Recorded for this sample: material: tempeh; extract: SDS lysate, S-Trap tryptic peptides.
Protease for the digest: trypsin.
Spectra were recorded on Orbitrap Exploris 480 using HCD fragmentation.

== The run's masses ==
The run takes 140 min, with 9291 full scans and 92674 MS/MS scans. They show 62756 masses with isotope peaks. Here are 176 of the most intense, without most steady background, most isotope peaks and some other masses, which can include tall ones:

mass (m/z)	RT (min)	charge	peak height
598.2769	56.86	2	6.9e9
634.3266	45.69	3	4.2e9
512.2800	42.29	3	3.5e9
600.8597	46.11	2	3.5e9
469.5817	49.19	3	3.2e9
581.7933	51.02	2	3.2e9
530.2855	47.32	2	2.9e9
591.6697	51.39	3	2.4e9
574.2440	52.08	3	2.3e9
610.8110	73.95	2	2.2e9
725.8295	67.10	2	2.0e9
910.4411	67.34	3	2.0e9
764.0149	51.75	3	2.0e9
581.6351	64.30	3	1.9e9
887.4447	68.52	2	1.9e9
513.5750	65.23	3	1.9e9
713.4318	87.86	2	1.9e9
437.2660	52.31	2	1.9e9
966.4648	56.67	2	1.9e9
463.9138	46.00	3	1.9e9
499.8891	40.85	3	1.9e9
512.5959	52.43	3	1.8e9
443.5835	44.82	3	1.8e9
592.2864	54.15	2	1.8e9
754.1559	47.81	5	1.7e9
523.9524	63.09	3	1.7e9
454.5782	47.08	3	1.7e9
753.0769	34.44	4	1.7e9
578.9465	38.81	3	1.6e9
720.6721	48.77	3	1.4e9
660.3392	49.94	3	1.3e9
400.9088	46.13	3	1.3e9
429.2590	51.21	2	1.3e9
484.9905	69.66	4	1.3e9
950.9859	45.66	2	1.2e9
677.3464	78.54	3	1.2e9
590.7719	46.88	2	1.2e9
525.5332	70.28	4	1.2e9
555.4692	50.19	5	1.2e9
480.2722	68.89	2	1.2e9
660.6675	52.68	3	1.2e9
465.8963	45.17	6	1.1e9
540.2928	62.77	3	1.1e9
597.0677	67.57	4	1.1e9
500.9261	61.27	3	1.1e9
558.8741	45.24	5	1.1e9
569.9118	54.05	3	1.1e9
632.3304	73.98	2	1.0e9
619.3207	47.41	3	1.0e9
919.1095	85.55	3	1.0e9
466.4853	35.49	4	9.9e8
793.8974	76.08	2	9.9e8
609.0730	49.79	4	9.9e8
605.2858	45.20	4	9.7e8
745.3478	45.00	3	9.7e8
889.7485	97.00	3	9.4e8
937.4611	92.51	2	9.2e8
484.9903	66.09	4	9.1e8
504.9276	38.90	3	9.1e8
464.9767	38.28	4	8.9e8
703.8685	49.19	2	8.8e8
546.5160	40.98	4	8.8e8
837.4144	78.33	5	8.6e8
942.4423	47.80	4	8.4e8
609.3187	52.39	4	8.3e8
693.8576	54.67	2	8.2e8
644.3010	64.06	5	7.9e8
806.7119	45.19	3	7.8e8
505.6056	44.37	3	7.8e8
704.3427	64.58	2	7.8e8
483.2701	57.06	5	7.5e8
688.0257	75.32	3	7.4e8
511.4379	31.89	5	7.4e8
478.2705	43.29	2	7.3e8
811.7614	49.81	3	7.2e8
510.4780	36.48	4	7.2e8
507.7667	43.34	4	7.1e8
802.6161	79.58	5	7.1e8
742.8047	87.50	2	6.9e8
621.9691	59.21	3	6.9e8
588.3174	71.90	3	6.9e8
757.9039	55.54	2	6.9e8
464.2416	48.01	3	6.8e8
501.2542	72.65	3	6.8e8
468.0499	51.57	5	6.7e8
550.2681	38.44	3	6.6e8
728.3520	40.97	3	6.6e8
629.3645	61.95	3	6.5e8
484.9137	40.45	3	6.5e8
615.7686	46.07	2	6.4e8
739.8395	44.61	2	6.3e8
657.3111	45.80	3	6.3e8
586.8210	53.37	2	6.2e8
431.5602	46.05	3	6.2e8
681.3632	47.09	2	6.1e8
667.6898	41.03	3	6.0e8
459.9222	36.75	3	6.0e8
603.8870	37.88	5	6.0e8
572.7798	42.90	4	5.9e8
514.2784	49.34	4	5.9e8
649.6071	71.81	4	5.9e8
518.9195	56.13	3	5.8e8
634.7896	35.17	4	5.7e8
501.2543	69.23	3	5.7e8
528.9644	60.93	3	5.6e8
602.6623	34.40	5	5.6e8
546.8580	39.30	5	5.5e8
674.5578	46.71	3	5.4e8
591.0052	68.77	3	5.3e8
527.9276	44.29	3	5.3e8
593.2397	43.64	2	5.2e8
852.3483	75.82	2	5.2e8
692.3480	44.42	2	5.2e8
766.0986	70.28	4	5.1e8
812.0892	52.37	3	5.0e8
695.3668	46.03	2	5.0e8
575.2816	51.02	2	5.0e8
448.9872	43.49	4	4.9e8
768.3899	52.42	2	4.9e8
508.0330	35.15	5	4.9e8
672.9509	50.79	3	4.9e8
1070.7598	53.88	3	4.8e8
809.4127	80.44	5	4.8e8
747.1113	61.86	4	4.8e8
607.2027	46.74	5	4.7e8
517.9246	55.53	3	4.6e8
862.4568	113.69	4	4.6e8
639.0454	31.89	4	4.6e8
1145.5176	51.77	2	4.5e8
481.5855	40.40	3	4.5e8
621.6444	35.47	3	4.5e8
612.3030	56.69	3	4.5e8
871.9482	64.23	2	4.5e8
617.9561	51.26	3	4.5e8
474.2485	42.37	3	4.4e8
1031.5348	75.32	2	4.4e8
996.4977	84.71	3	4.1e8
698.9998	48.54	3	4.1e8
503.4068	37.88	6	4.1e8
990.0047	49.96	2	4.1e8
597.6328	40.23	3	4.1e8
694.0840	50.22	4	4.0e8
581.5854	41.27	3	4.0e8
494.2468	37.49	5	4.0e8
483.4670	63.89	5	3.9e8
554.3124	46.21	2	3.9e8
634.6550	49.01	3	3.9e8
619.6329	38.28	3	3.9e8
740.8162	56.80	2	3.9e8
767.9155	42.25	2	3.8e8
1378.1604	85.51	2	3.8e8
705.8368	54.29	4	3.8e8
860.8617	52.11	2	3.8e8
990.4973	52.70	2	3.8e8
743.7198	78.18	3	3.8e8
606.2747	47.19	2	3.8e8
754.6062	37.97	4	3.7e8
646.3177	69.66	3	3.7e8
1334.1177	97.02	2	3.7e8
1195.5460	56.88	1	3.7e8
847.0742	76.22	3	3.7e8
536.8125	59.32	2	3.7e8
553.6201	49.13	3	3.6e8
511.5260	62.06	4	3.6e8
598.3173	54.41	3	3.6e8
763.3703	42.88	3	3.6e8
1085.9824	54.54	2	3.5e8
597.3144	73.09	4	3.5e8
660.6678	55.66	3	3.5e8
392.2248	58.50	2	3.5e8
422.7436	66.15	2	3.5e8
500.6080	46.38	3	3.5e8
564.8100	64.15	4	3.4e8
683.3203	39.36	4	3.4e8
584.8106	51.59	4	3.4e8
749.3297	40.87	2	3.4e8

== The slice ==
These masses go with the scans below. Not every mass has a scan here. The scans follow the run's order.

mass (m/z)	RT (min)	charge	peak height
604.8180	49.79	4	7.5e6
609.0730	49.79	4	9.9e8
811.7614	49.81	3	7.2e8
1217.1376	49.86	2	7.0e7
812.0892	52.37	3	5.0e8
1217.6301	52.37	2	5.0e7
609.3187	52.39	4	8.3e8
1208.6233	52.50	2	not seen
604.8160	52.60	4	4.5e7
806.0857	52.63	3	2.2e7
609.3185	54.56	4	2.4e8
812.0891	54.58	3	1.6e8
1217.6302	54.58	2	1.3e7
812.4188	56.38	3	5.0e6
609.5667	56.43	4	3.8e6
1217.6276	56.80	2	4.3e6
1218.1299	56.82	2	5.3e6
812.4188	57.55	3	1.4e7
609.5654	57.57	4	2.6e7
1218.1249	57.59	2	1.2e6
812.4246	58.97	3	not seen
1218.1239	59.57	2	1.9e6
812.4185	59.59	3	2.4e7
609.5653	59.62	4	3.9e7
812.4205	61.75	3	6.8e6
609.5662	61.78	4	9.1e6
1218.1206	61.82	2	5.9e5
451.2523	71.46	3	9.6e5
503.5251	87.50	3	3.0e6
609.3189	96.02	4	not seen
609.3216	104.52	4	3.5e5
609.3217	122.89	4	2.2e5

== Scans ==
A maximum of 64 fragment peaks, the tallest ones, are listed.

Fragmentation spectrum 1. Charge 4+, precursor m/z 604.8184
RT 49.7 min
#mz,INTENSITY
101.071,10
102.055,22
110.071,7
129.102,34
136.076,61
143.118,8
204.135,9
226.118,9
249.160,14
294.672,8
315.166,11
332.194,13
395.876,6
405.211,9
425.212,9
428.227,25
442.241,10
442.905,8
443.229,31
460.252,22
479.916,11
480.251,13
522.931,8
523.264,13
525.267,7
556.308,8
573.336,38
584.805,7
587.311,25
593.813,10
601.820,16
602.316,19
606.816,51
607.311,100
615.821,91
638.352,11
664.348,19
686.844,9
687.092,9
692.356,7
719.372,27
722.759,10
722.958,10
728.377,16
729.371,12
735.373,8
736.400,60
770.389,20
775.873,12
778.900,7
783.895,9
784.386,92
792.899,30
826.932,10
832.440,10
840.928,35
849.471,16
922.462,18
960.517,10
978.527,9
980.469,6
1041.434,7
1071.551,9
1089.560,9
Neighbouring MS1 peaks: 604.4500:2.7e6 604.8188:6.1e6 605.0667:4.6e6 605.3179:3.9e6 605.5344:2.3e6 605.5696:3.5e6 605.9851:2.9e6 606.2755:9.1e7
Peaks accounted for:
imm Q	101.071
imm E	102.055
y(1)-H2O	129.102
imm Y	136.076
y(2)	204.135
y(3)-NH3	315.166
y(3)	332.194
y(4)-H2O	442.241
y(4)	460.252
b(14) 3+	523.264
y(5)-NH3	556.308
y(5)	573.336
y(10)-H2O 2+	584.805
b(10) 2+	587.311
y(10) 2+	593.813
b(11)-H2O 2+	606.816
b(11)-NH3 2+	607.311
b(11) 2+	615.821
b(12) 2+	664.348
y(6)-NH3	719.372
y(6)	736.400
b(14)-NH3 2+	775.873
b(14) 2+	784.386
b(15) 2+	840.928
b(16) 2+	922.462
y(8)-H2O	960.517
y(8)	978.527
y(9)-H2O	1071.551
y(9)	1089.560
What it could be: {"NALRRPSYTNGPQ(-nh3)EIYIQQGK": "75%", "something unlisted": "25%"}

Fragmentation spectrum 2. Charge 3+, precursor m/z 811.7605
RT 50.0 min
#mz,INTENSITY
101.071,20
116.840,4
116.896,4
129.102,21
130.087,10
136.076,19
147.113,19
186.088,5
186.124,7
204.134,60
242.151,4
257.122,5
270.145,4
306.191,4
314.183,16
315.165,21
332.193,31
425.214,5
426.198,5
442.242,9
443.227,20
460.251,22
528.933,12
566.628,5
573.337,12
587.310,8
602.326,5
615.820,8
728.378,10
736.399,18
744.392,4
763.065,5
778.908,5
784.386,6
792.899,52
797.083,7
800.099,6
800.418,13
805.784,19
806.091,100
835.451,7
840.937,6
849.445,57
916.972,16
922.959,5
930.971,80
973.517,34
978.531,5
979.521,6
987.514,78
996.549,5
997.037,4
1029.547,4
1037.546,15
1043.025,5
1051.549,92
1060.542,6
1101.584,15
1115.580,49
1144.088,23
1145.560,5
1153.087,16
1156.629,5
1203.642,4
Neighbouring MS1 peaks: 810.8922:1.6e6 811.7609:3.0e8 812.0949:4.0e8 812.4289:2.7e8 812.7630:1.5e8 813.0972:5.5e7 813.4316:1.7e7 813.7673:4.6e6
Peaks accounted for:
imm Q	101.071
y(1)-H2O	129.102
y(1)-NH3	130.087
imm Y	136.076
y(1)	147.113
b(2)	186.088
y(2)-H2O	186.124
y(2)	204.134
internal IQ	242.151
internal QQ	257.122
b(5) 2+	306.191
y(3)-H2O	314.183
y(3)-NH3	315.165
y(3)	332.193
y(4)-H2O	442.242
y(4)-NH3	443.227
y(4)	460.251
y(5)	573.337
b(10) 2+	587.310
y(10) 2+	602.326
b(11) 2+	615.820
b(13) 2+	728.378
y(6)	736.399
internal PQEIYI	744.392
b(14)-NH3 2+	784.386
b(14) 2+	792.899
p-NH3 3+	806.091
b(15)-NH3 2+	840.937
b(15) 2+	849.445
b(16) 2+	930.971
y(8)	978.531
b(17) 2+	987.514
b(18)-NH3 2+	1043.025
b(18) 2+	1051.549
b(19) 2+	1115.580
b(20) 2+	1144.088
y(10)	1203.642
What it could be: {"NALRRPSYTNGPQEIYIQQGK": "99%"}

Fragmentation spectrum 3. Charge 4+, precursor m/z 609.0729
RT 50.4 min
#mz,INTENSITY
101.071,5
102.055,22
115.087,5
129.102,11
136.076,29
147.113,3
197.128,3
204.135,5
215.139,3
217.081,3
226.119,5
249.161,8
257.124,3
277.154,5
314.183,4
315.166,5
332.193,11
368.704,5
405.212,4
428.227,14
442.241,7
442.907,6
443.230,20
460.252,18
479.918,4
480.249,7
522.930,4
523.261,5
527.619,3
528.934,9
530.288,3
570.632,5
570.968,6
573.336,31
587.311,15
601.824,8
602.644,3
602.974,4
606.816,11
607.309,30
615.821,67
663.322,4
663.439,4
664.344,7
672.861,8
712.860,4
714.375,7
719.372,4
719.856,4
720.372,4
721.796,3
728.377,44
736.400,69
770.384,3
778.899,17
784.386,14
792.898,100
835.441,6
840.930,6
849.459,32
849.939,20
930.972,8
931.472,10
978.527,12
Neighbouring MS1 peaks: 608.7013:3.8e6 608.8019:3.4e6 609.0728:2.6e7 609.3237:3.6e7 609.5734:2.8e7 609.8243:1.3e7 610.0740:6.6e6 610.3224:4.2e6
The same neutral mass as scan 2, at another charge and at about the same time. Recurring here: scan 2's b(16) 2+, y(1), y(2), y(3), y(4), y(5), y(6) and y(8).
Peaks accounted for:
imm Q	101.071
imm E	102.055
y(1)-H2O	129.102
imm Y	136.076
y(1)	147.113
y(2)	204.135
internal PQ	226.119
internal IY-CO	249.161
internal QQ	257.124
internal IY	277.154
y(3)-H2O	314.183
y(3)-NH3	315.166
y(3)	332.193
y(6) 2+	368.704
internal YIQ	405.212
y(4)-H2O	442.241
b(12) 3+	443.230
y(4)	460.252
b(14) 3+	528.934
b(9) 2+	530.288
y(5)	573.336
b(10) 2+	587.311
b(11)-H2O 2+	606.816
b(11)-NH3 2+	607.309
b(11) 2+	615.821
b(12) 2+	664.344
y(6)-NH3	719.372
b(13)-NH3 2+	719.856
b(13) 2+	728.377
y(6)	736.400
b(14)-NH3 2+	784.386
b(14) 2+	792.898
b(15)-NH3 2+	840.930
b(16) 2+	930.972
b(16) 2+ isotope	931.472
y(8)	978.527
What it could be: {"NALRRPSYTNGPQEIYIQQGK": "99%"}

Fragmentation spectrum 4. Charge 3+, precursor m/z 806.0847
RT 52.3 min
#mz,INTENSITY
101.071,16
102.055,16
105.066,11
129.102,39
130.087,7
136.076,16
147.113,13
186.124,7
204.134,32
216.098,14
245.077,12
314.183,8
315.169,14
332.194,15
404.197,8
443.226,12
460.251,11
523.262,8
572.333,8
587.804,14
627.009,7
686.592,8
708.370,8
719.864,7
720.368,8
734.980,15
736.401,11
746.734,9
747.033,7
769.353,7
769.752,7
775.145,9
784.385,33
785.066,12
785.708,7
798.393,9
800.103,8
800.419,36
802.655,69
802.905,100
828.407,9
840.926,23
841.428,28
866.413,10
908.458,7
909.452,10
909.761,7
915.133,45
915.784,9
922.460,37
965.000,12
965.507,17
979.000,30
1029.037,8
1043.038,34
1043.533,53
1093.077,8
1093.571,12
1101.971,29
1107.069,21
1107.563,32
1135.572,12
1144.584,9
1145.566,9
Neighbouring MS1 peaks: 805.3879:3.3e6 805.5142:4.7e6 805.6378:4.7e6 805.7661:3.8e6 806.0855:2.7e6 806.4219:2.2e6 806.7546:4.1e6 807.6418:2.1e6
Peaks accounted for:
imm Q	101.071
imm E	102.055
y(1)-H2O	129.102
y(1)-NH3	130.087
imm Y	136.076
y(1)	147.113
y(2)-H2O	186.124
y(2)	204.134
y(3)-H2O	314.183
y(3)-NH3	315.169
y(3)	332.194
y(4)-NH3	443.226
y(4)	460.251
b(13) 2+	719.864
b(13) 2+ isotope	720.368
y(6)	736.401
b(14) 2+	784.385
b(15) 2+	840.926
b(15) 2+ isotope	841.428
b(16) 2+	922.460
b(17) 2+	979.000
b(18) 2+	1043.038
b(18) 2+ isotope	1043.533
b(19) 2+	1107.069
b(19) 2+ isotope	1107.563
b(20) 2+	1135.572
What it could be: {"N(-nh3)ALRRPSYTNGPQEIYIQQGK": "15%", "NALRRPSYTN(-nh3)GPQEIYIQQGK": "15%", "NALRRPSYTNGPQ(-nh3)EIYIQQGK": "5%", "something unlisted": "65%"}
The fragments leave the site open.

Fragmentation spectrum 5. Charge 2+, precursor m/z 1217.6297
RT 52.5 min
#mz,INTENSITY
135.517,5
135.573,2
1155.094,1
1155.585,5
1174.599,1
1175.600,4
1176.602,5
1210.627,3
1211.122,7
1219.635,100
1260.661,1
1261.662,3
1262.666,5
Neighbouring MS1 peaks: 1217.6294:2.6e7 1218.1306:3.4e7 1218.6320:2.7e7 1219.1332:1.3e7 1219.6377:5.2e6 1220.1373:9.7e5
Peaks accounted for:
b(10)	1174.599
y(11)	1260.661
What it could be: {"NALRRPSYTN(deam)GPQEIYIQQGK": "50%", "N(deam)ALRRPSYTNGPQEIYIQQGK": "5%", "something unlisted": "45%"}
The fragments leave the site open.

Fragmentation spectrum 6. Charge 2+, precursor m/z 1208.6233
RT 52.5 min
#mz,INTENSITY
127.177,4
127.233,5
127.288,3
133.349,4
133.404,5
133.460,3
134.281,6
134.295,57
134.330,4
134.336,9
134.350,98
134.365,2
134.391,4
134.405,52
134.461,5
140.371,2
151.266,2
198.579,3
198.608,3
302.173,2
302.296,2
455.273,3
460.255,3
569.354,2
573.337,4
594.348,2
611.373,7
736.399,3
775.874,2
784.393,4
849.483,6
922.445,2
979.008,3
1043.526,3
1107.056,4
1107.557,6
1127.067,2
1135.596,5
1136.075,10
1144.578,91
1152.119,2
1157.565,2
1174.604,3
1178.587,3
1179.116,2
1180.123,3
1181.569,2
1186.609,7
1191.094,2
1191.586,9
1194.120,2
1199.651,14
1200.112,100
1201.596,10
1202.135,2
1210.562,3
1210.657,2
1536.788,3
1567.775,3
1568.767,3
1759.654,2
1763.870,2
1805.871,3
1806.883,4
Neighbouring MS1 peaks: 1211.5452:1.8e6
Peaks accounted for:
b(4)	455.273
y(4)	460.255
y(5)	573.337
b(5)-NH3	594.348
b(5)	611.373
y(6)	736.399
b(14)-NH3 2+	775.874
b(14) 2+	784.393
y(7)	849.483
b(17) 2+	979.008
b(19) 2+	1107.056
y(19)-NH3 2+	1107.557
b(20)-NH3 2+	1127.067
y(10)	1186.609
p-NH3 2+	1200.112
b(14)	1567.775
b(14) isotope	1568.767
y(16)	1805.871
y(16) isotope	1806.883
What it could be: {"NALRRPSYTNGPQ(-nh3)EIYIQQGK": "30%", "NALRRPSYTN(-nh3)GPQEIYIQQGK": "10%", "something unlisted": "60%"}
The fragments leave the site open.

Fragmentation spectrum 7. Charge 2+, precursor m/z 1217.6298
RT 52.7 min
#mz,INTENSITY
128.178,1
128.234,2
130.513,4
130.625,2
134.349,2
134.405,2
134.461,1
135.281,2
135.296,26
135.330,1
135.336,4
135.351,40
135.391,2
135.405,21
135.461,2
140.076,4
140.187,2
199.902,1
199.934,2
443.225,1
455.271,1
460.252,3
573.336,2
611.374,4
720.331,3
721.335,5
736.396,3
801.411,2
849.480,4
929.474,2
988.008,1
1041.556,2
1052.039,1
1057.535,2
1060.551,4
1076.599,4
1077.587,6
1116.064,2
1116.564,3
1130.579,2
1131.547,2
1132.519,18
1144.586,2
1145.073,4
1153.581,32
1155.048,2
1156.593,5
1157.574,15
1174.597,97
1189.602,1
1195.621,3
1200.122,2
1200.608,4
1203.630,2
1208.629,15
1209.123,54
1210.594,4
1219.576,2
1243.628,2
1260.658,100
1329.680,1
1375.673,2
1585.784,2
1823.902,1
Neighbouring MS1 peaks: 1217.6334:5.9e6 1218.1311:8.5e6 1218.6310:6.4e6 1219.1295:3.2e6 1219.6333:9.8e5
Relative to scan 3, this peptide measures about 0.98 Da heavier. Shared peaks include scan 3's y(4), y(5) and y(6).
Peaks accounted for:
y(4)-NH3	443.225
b(4)	455.271
y(4)	460.252
y(5)	573.336
b(5)	611.374
y(6)	736.396
y(7)	849.480
b(17) 2+	988.008
b(9)-H2O	1041.556
b(18) 2+	1052.039
b(19) 2+	1116.064
y(19)-NH3 2+	1116.564
b(20) 2+	1144.586
b(10)-H2O	1156.593
b(10)-NH3	1157.574
b(10)	1174.597
y(10)	1203.630
p-H2O 2+	1208.629
p-NH3 2+	1209.123
y(11)-NH3	1243.628
y(11)	1260.658
y(12)	1375.673
b(14)	1585.784
y(16)	1823.902
What it could be: {"NALRRPSYTN(deam)GPQEIYIQQGK": "99%"}

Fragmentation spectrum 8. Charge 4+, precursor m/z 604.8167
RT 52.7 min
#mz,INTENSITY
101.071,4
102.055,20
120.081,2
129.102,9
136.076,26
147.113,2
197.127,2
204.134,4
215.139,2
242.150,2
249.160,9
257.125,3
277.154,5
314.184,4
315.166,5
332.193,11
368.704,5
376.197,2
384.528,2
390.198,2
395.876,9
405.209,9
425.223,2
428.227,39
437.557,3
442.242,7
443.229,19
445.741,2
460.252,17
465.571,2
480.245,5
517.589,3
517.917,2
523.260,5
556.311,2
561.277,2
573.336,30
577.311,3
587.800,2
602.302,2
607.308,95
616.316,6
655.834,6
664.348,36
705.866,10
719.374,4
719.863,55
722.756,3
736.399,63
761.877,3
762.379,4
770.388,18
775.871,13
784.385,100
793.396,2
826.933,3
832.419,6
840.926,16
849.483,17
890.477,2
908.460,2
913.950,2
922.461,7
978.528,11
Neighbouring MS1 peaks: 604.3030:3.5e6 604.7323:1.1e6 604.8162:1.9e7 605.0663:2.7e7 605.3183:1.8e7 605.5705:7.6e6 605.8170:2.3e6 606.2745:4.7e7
Peaks accounted for:
imm Q	101.071
imm E	102.055
y(1)-H2O	129.102
imm Y	136.076
y(1)	147.113
y(2)	204.134
internal IQ	242.150
internal IY-CO	249.160
internal QQ	257.125
internal IY	277.154
y(3)-H2O	314.184
y(3)-NH3	315.166
y(3)	332.193
y(6) 2+	368.704
b(11) 3+	405.209
b(12) 3+	437.557
y(4)-H2O	442.242
y(4)-NH3	443.229
y(4)	460.252
b(13) 3+	480.245
b(14) 3+	523.260
y(5)-NH3	556.311
y(5)	573.336
b(11) 2+	607.308
b(12) 2+	655.834
y(6)-NH3	719.374
b(13) 2+	719.863
y(6)	736.399
b(14)-NH3 2+	775.871
b(14) 2+	784.385
b(15)-NH3 2+	832.419
b(15) 2+	840.926
y(7)	849.483
b(16)-NH3 2+	913.950
b(16) 2+	922.461
y(8)	978.528
What it could be: {"N(-nh3)ALRRPSYTNGPQEIYIQQGK": "20%", "NALRRPSYTN(-nh3)GPQEIYIQQGK": "15%", "something unlisted": "65%"}
The fragments leave the site open.

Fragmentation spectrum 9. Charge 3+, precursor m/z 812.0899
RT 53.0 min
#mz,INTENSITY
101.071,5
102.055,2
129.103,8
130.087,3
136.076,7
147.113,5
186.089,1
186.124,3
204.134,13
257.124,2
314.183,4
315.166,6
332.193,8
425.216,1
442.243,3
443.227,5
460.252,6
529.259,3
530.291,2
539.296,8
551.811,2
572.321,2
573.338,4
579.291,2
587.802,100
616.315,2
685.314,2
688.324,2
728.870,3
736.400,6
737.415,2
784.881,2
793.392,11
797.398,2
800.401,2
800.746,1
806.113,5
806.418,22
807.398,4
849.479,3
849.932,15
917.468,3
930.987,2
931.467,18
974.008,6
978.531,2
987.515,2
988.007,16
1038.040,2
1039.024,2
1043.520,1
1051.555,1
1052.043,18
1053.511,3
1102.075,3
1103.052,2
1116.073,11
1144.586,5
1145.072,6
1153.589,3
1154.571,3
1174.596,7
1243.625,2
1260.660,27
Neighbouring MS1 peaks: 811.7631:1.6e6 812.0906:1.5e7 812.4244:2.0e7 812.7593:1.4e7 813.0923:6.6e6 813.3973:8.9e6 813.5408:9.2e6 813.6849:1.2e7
The same neutral mass as scan 7, at another charge and at about the same time. Recurring here: that scan's b(18) 2+, b(19) 2+, b(20) 2+, y(4), y(5), y(6), y(7) and y(11).
Peaks accounted for:
imm Q	101.071
imm E	102.055
y(1)-H2O	129.103
y(1)-NH3	130.087
imm Y	136.076
y(1)	147.113
b(2)	186.089
y(2)-H2O	186.124
y(2)	204.134
internal QQ	257.124
y(3)-H2O	314.183
y(3)-NH3	315.166
y(3)	332.193
y(4)-H2O	442.243
y(4)-NH3	443.227
y(4)	460.252
b(9) 2+	530.291
y(5)	573.338
b(10)-NH3 2+	579.291
b(10) 2+	587.802
b(11) 2+	616.315
b(13) 2+	728.870
y(6)	736.400
b(14)-NH3 2+	784.881
b(14) 2+	793.392
p-NH3 3+	806.418
y(7)	849.479
b(15) 2+	849.932
b(16) 2+	931.467
y(8)	978.531
b(17) 2+	988.007
b(18)-NH3 2+	1043.520
b(18) 2+	1052.043
b(19) 2+	1116.073
b(20) 2+	1144.586
b(10)	1174.596
y(11)-NH3	1243.625
y(11)	1260.660
What it could be: {"NALRRPSYTN(deam)GPQEIYIQQGK": "98%"}

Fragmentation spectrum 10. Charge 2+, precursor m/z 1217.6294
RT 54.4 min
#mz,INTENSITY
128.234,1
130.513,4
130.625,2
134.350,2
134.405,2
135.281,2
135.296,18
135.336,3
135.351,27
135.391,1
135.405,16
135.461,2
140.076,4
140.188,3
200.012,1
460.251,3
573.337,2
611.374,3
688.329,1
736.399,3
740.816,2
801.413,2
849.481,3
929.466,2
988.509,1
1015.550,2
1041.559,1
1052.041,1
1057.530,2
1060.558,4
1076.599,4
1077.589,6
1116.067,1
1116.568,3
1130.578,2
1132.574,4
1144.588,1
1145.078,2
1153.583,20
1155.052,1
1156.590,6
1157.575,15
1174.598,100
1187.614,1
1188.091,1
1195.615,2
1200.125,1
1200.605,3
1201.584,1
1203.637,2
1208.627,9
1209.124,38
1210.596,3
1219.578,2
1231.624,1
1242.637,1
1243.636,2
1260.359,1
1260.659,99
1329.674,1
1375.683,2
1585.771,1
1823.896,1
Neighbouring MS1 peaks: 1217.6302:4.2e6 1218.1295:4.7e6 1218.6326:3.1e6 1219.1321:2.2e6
Same precursor as scan 7, but 2 min later. The peaks in common include scan 7's y(4), y(5), y(6), y(7), y(10), y(11), y(12) and y(16).
Peaks accounted for:
y(4)	460.251
y(5)	573.337
b(5)	611.374
y(6)	736.399
y(7)	849.481
b(9)-H2O	1041.559
b(18) 2+	1052.041
b(19) 2+	1116.067
y(19)-NH3 2+	1116.568
b(20) 2+	1144.588
b(10)-H2O	1156.590
b(10)-NH3	1157.575
b(10)	1174.598
y(10)	1203.637
p-H2O 2+	1208.627
p-NH3 2+	1209.124
b(11)	1231.624
y(11)-H2O	1242.637
y(11)-NH3	1243.636
y(11)	1260.659
y(12)	1375.683
b(14)	1585.771
y(16)	1823.896
What it could be: {"NALRRPSYTN(deam)GPQEIYIQQGK": "99%"}

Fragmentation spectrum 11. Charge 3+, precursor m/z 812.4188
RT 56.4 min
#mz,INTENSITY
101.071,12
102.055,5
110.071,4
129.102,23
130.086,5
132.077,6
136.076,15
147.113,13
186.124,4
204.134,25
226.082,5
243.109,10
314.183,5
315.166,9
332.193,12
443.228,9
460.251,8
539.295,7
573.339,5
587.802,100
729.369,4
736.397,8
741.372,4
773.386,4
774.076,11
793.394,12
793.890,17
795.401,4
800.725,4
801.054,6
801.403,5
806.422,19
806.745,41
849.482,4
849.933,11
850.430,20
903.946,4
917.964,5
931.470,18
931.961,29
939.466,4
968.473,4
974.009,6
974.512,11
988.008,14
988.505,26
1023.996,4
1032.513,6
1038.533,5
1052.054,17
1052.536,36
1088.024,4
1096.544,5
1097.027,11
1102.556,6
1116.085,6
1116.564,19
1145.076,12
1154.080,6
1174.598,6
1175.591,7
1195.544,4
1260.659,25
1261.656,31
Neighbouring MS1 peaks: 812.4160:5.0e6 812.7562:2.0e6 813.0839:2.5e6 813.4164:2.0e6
Compared with scan 9, this peptide measures about 0.99 Da heavier. Shared peaks include that scan's b(10) 2+, y(1), y(2), y(3), y(4), y(5), y(6) and y(7). Shifted by that mass, divided by the ion's charge: scan 9's b(13) 2+ to 729.369, b(14) 2+ to 793.890, b(15) 2+ to 850.430, b(16) 2+ to 931.961, b(17) 2+ to 988.505.
Peaks accounted for:
imm Q	101.071
imm E	102.055
y(1)-H2O	129.102
y(1)-NH3	130.086
imm Y	136.076
y(1)	147.113
y(2)-H2O	186.124
y(2)	204.134
y(3)-H2O	314.183
y(3)-NH3	315.166
y(3)	332.193
y(4)-NH3	443.228
y(4)	460.251
y(5)	573.339
b(10) 2+	587.802
b(13) 2+	729.369
y(6)	736.397
b(14) 2+	793.890
p-H2O 3+	806.422
p-NH3 3+	806.745
y(7)	849.482
b(15) 2+	850.430
y(16)-H2O 2+	903.946
b(16) 2+	931.961
b(17) 2+	988.505
b(18) 2+	1052.536
b(19) 2+	1116.564
b(20) 2+	1145.076
b(10)	1174.598
b(10) isotope	1175.591
y(11)	1261.656
What it could be: {"NALRRPSYTN(deam)GPQ(deam)EIYIQQGK": "70%", "N(deam)ALRRPSYTN(deam)GPQEIYIQQGK": "10%", "N(deam)ALRRPSYTNGPQ(deam)EIYIQQGK": "5%"}
The fragments leave the site open.

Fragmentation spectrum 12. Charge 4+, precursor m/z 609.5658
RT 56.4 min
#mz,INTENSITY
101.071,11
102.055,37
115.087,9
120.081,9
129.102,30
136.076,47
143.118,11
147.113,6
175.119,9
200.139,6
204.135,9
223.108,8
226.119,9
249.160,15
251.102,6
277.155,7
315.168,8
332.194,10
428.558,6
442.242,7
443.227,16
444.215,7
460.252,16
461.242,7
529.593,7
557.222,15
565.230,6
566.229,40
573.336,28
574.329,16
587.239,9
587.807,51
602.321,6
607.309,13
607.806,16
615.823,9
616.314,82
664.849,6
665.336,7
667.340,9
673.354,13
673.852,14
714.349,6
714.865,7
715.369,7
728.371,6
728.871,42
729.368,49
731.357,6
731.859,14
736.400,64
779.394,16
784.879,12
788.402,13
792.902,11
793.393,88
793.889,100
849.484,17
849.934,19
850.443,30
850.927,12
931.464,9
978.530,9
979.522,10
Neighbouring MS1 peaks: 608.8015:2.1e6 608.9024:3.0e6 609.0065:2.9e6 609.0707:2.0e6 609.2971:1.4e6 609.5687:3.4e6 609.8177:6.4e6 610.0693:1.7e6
Peaks accounted for:
imm Q	101.071
imm E	102.055
y(1)-H2O	129.102
imm Y	136.076
y(1)	147.113
y(2)	204.135
internal SY-CO	223.108
internal PQ	226.119
internal IY-CO	249.160
internal SY	251.102
internal IY	277.155
y(3)-NH3	315.168
y(3)	332.194
y(4)-H2O	442.242
y(4)-NH3	443.227
y(4)	460.252
y(5)	573.336
b(10) 2+	587.807
y(10) 2+	602.321
b(11)-H2O 2+	607.309
b(11)-NH3 2+	607.806
b(11) 2+	616.314
b(13) 2+	728.871
y(13)-H2O 2+	729.368
y(6)	736.400
b(14)-NH3 2+	784.879
b(14) 2+	793.393
b(14) 2+ isotope	793.889
y(7)	849.484
b(15) 2+	849.934
b(15) 2+ isotope	850.443
b(16) 2+	931.464
y(8)	978.530
What it could be: {"N(deam)ALRRPSYTNGPQEIYIQQGK isolated at M+1": "90%"}

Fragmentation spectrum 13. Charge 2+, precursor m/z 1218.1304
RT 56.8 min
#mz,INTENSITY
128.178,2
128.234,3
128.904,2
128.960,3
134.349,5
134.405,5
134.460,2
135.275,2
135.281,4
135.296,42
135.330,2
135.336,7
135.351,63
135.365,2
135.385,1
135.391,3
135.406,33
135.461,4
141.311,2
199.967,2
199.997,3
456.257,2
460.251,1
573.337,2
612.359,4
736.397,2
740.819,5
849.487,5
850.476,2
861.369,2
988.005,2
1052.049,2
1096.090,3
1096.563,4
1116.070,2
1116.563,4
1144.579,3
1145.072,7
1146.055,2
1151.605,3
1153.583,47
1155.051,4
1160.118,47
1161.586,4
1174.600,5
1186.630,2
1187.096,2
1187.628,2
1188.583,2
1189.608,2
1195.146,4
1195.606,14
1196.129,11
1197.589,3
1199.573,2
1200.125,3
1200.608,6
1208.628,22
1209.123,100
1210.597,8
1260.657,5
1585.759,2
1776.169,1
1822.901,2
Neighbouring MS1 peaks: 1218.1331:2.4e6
Peaks accounted for:
b(4)	456.257
y(4)	460.251
y(5)	573.337
b(5)	612.359
y(6)	736.397
y(7)	849.487
b(17) 2+	988.005
b(18) 2+	1052.049
b(19) 2+	1116.070
b(19) 2+ isotope	1116.563
b(20) 2+	1144.579
b(20) 2+ isotope	1145.072
y(20)-NH3 2+	1151.605
y(20) 2+	1160.118
b(10)	1174.600
p-H2O 2+	1208.628
p-NH3 2+	1209.123
y(11)	1260.657
b(14)	1585.759
y(16)	1822.901
What it could be: {"N(deam)ALRRPSYTNGPQEIYIQQGK isolated at M+1": "90%"}

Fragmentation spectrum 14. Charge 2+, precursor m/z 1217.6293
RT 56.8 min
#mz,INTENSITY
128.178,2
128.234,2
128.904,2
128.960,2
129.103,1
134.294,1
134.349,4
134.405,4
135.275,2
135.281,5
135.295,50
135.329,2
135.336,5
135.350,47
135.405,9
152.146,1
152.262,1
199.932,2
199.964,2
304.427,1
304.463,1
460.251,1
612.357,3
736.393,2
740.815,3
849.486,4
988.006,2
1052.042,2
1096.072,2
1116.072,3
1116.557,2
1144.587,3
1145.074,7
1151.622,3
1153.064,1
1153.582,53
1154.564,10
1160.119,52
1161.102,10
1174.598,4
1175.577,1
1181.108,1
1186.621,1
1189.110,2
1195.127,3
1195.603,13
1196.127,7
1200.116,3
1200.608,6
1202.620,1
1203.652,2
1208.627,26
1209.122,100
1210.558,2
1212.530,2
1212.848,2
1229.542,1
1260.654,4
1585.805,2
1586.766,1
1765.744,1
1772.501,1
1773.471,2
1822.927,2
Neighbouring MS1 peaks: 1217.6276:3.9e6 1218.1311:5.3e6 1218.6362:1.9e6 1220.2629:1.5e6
Peaks accounted for:
y(1)-H2O	129.103
y(4)	460.251
b(5)	612.357
y(6)	736.393
y(7)	849.486
b(17) 2+	988.006
b(18) 2+	1052.042
b(19) 2+	1116.072
b(20) 2+	1144.587
y(20)-NH3 2+	1151.622
y(20) 2+	1160.119
b(10)	1174.598
y(10)-NH3	1186.621
y(10)	1203.652
p-H2O 2+	1208.627
p-NH3 2+	1209.122
y(11)	1260.654
y(16)	1822.927
What it could be: {"N(deam)ALRRPSYTNGPQEIYIQQGK": "40%", "something unlisted": "60%"}

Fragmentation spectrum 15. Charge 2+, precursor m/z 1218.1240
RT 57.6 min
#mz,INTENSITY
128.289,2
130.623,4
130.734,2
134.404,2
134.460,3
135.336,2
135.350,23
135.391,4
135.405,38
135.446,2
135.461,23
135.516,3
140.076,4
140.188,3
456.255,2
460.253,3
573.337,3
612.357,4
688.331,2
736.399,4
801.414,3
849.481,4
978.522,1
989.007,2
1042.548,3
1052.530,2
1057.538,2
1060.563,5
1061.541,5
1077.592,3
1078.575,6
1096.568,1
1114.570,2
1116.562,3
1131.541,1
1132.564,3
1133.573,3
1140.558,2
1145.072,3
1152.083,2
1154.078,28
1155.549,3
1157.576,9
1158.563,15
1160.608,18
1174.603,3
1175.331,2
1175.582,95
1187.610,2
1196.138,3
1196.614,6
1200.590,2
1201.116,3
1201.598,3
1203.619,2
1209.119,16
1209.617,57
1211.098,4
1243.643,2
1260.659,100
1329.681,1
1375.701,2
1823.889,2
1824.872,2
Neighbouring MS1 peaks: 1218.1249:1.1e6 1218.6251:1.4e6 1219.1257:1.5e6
Against scan 9, this peptide measures about 0.99 Da heavier. Shared peaks include that scan's y(4), y(5), y(6), y(7), y(8) and y(11). Shifted by that mass, divided by the ion's charge: scan 9's b(10) to 1175.582, b(18) 2+ to 1052.530, b(19) 2+ to 1116.562, b(20) 2+ to 1145.072.
Peaks accounted for:
b(4)	456.255
y(4)	460.253
y(5)	573.337
b(5)	612.357
y(6)	736.399
y(7)	849.481
y(8)	978.522
b(9)-H2O	1042.548
b(18) 2+	1052.530
b(9)	1060.563
b(19) 2+	1116.562
b(20) 2+	1145.072
y(20)-NH3 2+	1152.083
b(10)-H2O	1157.576
b(10)-NH3	1158.563
y(20) 2+	1160.608
b(10)	1175.582
y(10)	1203.619
p-H2O 2+	1209.119
p-NH3 2+	1209.617
y(11)-NH3	1243.643
y(11)	1260.659
b(12)	1329.681
y(12)	1375.701
y(16)	1823.889
What it could be: {"N(deam)ALRRPSYTN(deam)GPQEIYIQQGK": "99%"}

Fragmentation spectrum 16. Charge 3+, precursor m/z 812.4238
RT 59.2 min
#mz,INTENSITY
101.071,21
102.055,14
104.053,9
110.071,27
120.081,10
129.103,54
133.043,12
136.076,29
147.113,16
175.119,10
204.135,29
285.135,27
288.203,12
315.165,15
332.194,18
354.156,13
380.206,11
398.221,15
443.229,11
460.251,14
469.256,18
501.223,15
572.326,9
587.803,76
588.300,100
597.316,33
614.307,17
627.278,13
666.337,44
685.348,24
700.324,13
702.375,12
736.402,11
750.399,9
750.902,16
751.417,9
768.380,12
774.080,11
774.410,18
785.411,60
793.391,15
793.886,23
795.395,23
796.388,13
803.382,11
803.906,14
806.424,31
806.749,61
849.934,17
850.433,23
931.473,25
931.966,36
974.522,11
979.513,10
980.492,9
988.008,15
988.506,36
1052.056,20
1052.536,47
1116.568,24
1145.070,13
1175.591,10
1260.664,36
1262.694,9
Peaks accounted for:
imm Q	101.071
imm E	102.055
y(1)-H2O	129.103
imm Y	136.076
y(1)	147.113
y(2)	204.135
y(3)-NH3	315.165
y(3)	332.194
y(4)-NH3	443.229
y(4)	460.251
b(10) 2+	588.300
y(6)	736.402
y(19) 3+	750.399
y(20) 3+	774.080
y(20) 3+ isotope	774.410
b(14) 2+	793.886
p-H2O 3+	806.424
p-NH3 3+	806.749
b(15) 2+	850.433
b(16) 2+	931.966
b(17)-H2O 2+	979.513
b(17) 2+	988.506
b(18) 2+	1052.536
b(19) 2+	1116.568
b(20) 2+	1145.070
b(10)	1175.591
y(11)	1260.664
What it could be: {"N(deam)ALRRPSYTN(deam)GPQEIYIQQGK": "45%", "NALRRPSYTN(deam)GPQEIYIQQGK isolated at M+1": "30%", "NALRRPSYTN(deam)GPQ(deam)EIYIQQGK": "10%", "something unlisted": "15%"}

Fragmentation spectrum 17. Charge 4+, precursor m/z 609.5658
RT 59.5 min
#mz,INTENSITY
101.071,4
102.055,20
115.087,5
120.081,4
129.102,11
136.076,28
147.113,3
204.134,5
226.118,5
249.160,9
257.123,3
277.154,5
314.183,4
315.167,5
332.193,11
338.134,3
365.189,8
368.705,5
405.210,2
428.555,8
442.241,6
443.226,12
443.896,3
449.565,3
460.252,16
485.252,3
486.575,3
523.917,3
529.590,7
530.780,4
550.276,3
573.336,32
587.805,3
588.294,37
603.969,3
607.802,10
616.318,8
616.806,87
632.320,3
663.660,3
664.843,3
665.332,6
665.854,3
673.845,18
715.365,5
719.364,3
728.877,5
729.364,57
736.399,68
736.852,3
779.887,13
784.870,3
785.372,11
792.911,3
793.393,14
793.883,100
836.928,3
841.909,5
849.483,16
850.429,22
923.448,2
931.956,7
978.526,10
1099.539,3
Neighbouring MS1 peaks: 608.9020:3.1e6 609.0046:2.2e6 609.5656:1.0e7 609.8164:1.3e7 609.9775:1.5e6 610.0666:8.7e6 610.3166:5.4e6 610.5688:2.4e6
Same neutral mass as scan 15, at another charge, but 2 min later. The peaks in common include scan 15's y(4), y(5), y(6), y(7) and y(8).
Peaks accounted for:
imm Q	101.071
imm E	102.055
y(1)-H2O	129.102
imm Y	136.076
y(1)	147.113
y(2)	204.134
internal PQ	226.118
internal IY-CO	249.160
internal QQ	257.123
internal IY	277.154
y(3)-H2O	314.183
y(3)-NH3	315.167
y(3)	332.193
y(6) 2+	368.705
internal YIQ	405.210
y(4)-H2O	442.241
y(4)-NH3	443.226
y(4)	460.252
b(13) 3+	486.575
b(14) 3+	529.590
b(9) 2+	530.780
y(5)	573.336
b(10) 2+	588.294
b(11)-H2O 2+	607.802
b(11) 2+	616.806
b(12) 2+	665.332
b(13) 2+	729.364
y(6)	736.399
b(14)-H2O 2+	784.870
b(14)-NH3 2+	785.372
b(14) 2+	793.883
b(15)-NH3 2+	841.909
y(7)	849.483
b(15) 2+	850.429
b(16)-NH3 2+	923.448
b(16) 2+	931.956
y(8)	978.526
What it could be: {"N(deam)ALRRPSYTN(deam)GPQEIYIQQGK": "95%"}

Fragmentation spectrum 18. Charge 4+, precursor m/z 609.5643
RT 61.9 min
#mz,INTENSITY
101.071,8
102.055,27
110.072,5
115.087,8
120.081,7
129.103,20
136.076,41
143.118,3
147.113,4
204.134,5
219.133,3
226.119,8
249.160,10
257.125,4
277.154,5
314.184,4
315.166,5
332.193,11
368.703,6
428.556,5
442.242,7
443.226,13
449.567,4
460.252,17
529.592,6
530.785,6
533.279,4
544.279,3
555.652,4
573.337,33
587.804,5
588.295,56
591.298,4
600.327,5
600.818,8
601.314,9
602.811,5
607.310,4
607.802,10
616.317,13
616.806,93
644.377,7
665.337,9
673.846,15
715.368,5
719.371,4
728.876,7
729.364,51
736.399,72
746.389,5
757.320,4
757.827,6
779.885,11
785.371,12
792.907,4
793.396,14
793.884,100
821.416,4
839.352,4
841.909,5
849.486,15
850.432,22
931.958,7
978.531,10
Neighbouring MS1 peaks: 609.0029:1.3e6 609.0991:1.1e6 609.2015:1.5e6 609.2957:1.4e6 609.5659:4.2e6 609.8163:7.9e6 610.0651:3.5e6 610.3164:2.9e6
The same neutral mass as scan 15, at another charge, but 4 min later. The peaks in common include that scan's y(4), y(5), y(6), y(7) and y(8).
Peaks accounted for:
imm Q	101.071
imm E	102.055
y(1)-H2O	129.103
imm Y	136.076
y(1)	147.113
y(2)	204.134
internal PQ	226.119
internal IY-CO	249.160
internal QQ	257.125
internal IY	277.154
y(3)-H2O	314.184
y(3)-NH3	315.166
y(3)	332.193
y(6) 2+	368.703
y(4)-H2O	442.242
y(4)-NH3	443.226
y(4)	460.252
b(14) 3+	529.592
b(9) 2+	530.785
y(5)	573.337
b(10) 2+	588.295
b(11)-H2O 2+	607.802
b(11) 2+	616.806
b(12) 2+	665.337
y(6)-NH3	719.371
b(13) 2+	729.364
y(6)	736.399
b(14)-NH3 2+	785.371
b(14) 2+	793.884
b(15)-NH3 2+	841.909
y(7)	849.486
b(15) 2+	850.432
b(16) 2+	931.958
y(8)	978.531
What it could be: {"N(deam)ALRRPSYTN(deam)GPQEIYIQQGK": "90%"}

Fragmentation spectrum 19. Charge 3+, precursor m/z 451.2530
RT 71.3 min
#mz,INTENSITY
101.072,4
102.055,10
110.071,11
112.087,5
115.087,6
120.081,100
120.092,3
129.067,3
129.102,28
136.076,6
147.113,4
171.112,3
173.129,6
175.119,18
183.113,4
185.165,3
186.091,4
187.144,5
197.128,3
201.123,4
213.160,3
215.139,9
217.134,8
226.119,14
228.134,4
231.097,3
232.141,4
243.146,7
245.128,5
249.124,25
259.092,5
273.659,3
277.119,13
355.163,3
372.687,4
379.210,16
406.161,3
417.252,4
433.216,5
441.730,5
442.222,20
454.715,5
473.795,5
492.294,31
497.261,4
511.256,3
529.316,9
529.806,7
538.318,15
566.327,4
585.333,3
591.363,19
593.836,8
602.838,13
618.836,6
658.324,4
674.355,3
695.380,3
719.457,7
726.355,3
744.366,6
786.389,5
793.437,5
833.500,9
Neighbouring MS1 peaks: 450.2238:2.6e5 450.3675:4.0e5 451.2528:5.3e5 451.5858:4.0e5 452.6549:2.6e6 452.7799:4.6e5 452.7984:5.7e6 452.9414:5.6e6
Peaks accounted for:
imm E	102.055
imm R-NH3	112.087
imm F	120.081
y(1)	175.119
internal VL-CO	185.165
internal VL	213.160
internal IN	228.134
internal EE-CO	231.097
y(2)	232.141
internal NK	243.146
a(2)	249.124
internal EE	259.092
b(2)	277.119
y(3)	379.210
b(3)	406.161
y(7) 2+	417.252
y(8) 2+	473.795
y(4)	492.294
y(9)-H2O 2+	529.316
y(9)-NH3 2+	529.806
y(9) 2+	538.318
y(5)	591.363
y(10)-H2O 2+	593.836
y(10) 2+	602.838
y(6)	719.457
y(7)	833.500
What it could be: {"FEEINKVLFGR": "99%"}

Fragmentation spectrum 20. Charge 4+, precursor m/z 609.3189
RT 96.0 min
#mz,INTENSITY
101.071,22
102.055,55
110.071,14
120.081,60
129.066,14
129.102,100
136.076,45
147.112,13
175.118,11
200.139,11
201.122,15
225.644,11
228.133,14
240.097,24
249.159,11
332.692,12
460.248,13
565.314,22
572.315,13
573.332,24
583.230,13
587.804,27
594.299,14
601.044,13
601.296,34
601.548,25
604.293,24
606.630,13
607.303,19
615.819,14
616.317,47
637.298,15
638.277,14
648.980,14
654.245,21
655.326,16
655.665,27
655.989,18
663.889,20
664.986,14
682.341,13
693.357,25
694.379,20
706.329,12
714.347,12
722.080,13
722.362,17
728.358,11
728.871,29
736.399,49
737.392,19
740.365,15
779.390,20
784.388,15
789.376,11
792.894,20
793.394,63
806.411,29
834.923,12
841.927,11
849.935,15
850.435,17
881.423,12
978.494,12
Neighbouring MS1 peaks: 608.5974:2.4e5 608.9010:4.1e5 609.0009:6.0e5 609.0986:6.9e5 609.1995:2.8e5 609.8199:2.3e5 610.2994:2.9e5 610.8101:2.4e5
Same neutral mass as scan 9, at another charge, but 43 min later. Recurring here: scan 9's b(11) 2+, b(13) 2+, b(14) 2+, b(15) 2+, y(1), y(4), y(5) and y(6).
Peaks accounted for:
imm Q	101.071
imm E	102.055
y(1)-H2O	129.102
imm Y	136.076
y(1)	147.112
y(4)	460.248
y(5)	573.332
b(10) 2+	587.804
b(11)-H2O 2+	607.303
b(11) 2+	616.317
b(13) 2+	728.871
y(6)	736.399
b(14)-H2O 2+	784.388
b(14) 2+	793.394
b(15) 2+	849.935
b(15) 2+ isotope	850.435
What it could be: {"NALRRPSYTN(deam)GPQEIYIQQGK": "70%", "N(deam)ALRRPSYTNGPQEIYIQQGK": "15%"}
The fragments leave the site open.

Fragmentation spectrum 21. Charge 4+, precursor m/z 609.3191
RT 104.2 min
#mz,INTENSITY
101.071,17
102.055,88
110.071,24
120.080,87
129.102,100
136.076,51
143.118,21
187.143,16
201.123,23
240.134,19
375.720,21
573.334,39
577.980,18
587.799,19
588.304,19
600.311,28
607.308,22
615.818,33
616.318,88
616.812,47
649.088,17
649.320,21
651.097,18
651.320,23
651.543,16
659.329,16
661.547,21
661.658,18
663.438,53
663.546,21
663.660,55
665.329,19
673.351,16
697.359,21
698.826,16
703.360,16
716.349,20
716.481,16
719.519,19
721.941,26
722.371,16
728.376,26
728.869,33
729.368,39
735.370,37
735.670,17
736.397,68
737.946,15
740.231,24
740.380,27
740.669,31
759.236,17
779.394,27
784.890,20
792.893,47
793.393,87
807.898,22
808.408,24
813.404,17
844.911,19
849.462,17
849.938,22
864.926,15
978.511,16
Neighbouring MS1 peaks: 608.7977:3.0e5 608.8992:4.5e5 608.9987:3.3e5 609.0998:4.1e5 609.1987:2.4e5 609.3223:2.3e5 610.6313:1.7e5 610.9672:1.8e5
Peaks accounted for:
imm Q	101.071
imm E	102.055
y(1)-H2O	129.102
imm Y	136.076
y(5)	573.334
b(10) 2+	587.799
b(10) 2+ isotope	588.304
b(11)-H2O 2+	607.308
b(11) 2+	616.318
b(13) 2+	728.869
b(13) 2+ isotope	729.368
y(6)	736.397
b(14)-NH3 2+	784.890
b(14) 2+	793.393
b(15) 2+	849.938
y(8)	978.511
What it could be: {"NALRRPSYTN(deam)GPQEIYIQQGK": "30%", "N(deam)ALRRPSYTNGPQEIYIQQGK": "5%", "something unlisted": "65%"}
The fragments leave the site open.

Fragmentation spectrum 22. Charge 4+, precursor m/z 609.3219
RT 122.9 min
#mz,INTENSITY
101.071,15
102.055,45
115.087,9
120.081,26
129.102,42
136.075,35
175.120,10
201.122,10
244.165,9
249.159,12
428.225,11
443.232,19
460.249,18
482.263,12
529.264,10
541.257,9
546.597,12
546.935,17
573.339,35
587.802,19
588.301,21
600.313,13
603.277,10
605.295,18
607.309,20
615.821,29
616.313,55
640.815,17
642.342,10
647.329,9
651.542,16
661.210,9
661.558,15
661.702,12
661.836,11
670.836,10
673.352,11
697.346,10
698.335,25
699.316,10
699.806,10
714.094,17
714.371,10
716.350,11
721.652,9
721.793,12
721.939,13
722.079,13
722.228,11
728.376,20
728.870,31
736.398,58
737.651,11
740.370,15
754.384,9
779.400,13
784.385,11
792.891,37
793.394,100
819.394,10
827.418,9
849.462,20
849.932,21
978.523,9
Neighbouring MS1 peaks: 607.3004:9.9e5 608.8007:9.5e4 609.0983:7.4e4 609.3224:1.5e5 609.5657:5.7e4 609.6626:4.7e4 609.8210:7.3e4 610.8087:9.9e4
Same neutral mass as scan 9, at another charge, but 70 min later. Recurring here: that scan's b(11) 2+, b(13) 2+, b(14) 2+, b(15) 2+, y(4), y(5), y(6) and y(8).
Peaks accounted for:
imm Q	101.071
imm E	102.055
y(1)-H2O	129.102
imm Y	136.075
y(4)-NH3	443.232
y(4)	460.249
b(14) 3+	529.264
y(5)	573.339
b(10) 2+	587.802
b(10) 2+ isotope	588.301
b(11)-H2O 2+	607.309
b(11) 2+	616.313
b(13) 2+	728.870
y(6)	736.398
b(14)-H2O 2+	784.385
b(14) 2+	793.394
b(15) 2+	849.932
y(8)	978.523
What it could be: {"NALRRPSYTN(deam)GPQEIYIQQGK": "70%", "N(deam)ALRRPSYTNGPQEIYIQQGK": "15%", "something unlisted": "15%"}
The fragments leave the site open.

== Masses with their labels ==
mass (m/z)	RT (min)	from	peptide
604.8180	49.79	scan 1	NALRRPSYTNGPQ(-nh3)EIYIQQGK (uncertain)
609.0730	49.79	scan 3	NALRRPSYTNGPQEIYIQQGK
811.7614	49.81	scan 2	NALRRPSYTNGPQEIYIQQGK
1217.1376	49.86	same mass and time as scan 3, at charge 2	NALRRPSYTNGPQEIYIQQGK
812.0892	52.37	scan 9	NALRRPSYTN(deam)GPQEIYIQQGK
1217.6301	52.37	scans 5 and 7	NALRRPSYTN(deam)GPQEIYIQQGK
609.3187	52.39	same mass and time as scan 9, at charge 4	NALRRPSYTN(deam)GPQEIYIQQGK
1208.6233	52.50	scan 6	NALRRPSYTNGPQ(-nh3)EIYIQQGK (only a guess)
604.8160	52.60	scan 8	N(-nh3)ALRRPSYTNGPQEIYIQQGK (only a guess)
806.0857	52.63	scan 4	N(-nh3)ALRRPSYTNGPQEIYIQQGK (only a guess)
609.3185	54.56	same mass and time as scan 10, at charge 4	NALRRPSYTN(deam)GPQEIYIQQGK
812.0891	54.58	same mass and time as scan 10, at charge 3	NALRRPSYTN(deam)GPQEIYIQQGK
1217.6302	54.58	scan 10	NALRRPSYTN(deam)GPQEIYIQQGK
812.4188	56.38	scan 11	NALRRPSYTN(deam)GPQ(deam)EIYIQQGK (site uncertain)
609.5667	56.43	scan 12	N(deam)ALRRPSYTNGPQEIYIQQGK isolated at M+1
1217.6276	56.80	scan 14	N(deam)ALRRPSYTNGPQEIYIQQGK (only a guess)
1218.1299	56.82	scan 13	N(deam)ALRRPSYTNGPQEIYIQQGK isolated at M+1
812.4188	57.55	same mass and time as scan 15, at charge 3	N(deam)ALRRPSYTN(deam)GPQEIYIQQGK
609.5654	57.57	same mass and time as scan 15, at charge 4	N(deam)ALRRPSYTN(deam)GPQEIYIQQGK
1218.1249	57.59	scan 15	N(deam)ALRRPSYTN(deam)GPQEIYIQQGK
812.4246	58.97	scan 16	N(deam)ALRRPSYTN(deam)GPQEIYIQQGK (modification uncertain)
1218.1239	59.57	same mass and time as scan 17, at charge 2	N(deam)ALRRPSYTN(deam)GPQEIYIQQGK
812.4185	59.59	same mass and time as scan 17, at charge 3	N(deam)ALRRPSYTN(deam)GPQEIYIQQGK
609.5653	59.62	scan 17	N(deam)ALRRPSYTN(deam)GPQEIYIQQGK
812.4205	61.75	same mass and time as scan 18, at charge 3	N(deam)ALRRPSYTN(deam)GPQEIYIQQGK
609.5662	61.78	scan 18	N(deam)ALRRPSYTN(deam)GPQEIYIQQGK
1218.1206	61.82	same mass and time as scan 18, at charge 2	N(deam)ALRRPSYTN(deam)GPQEIYIQQGK
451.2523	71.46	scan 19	FEEINKVLFGR
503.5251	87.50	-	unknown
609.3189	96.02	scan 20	NALRRPSYTN(deam)GPQEIYIQQGK (site uncertain)
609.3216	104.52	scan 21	NALRRPSYTN(deam)GPQEIYIQQGK (only a guess)
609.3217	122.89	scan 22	NALRRPSYTN(deam)GPQEIYIQQGK (uncertain)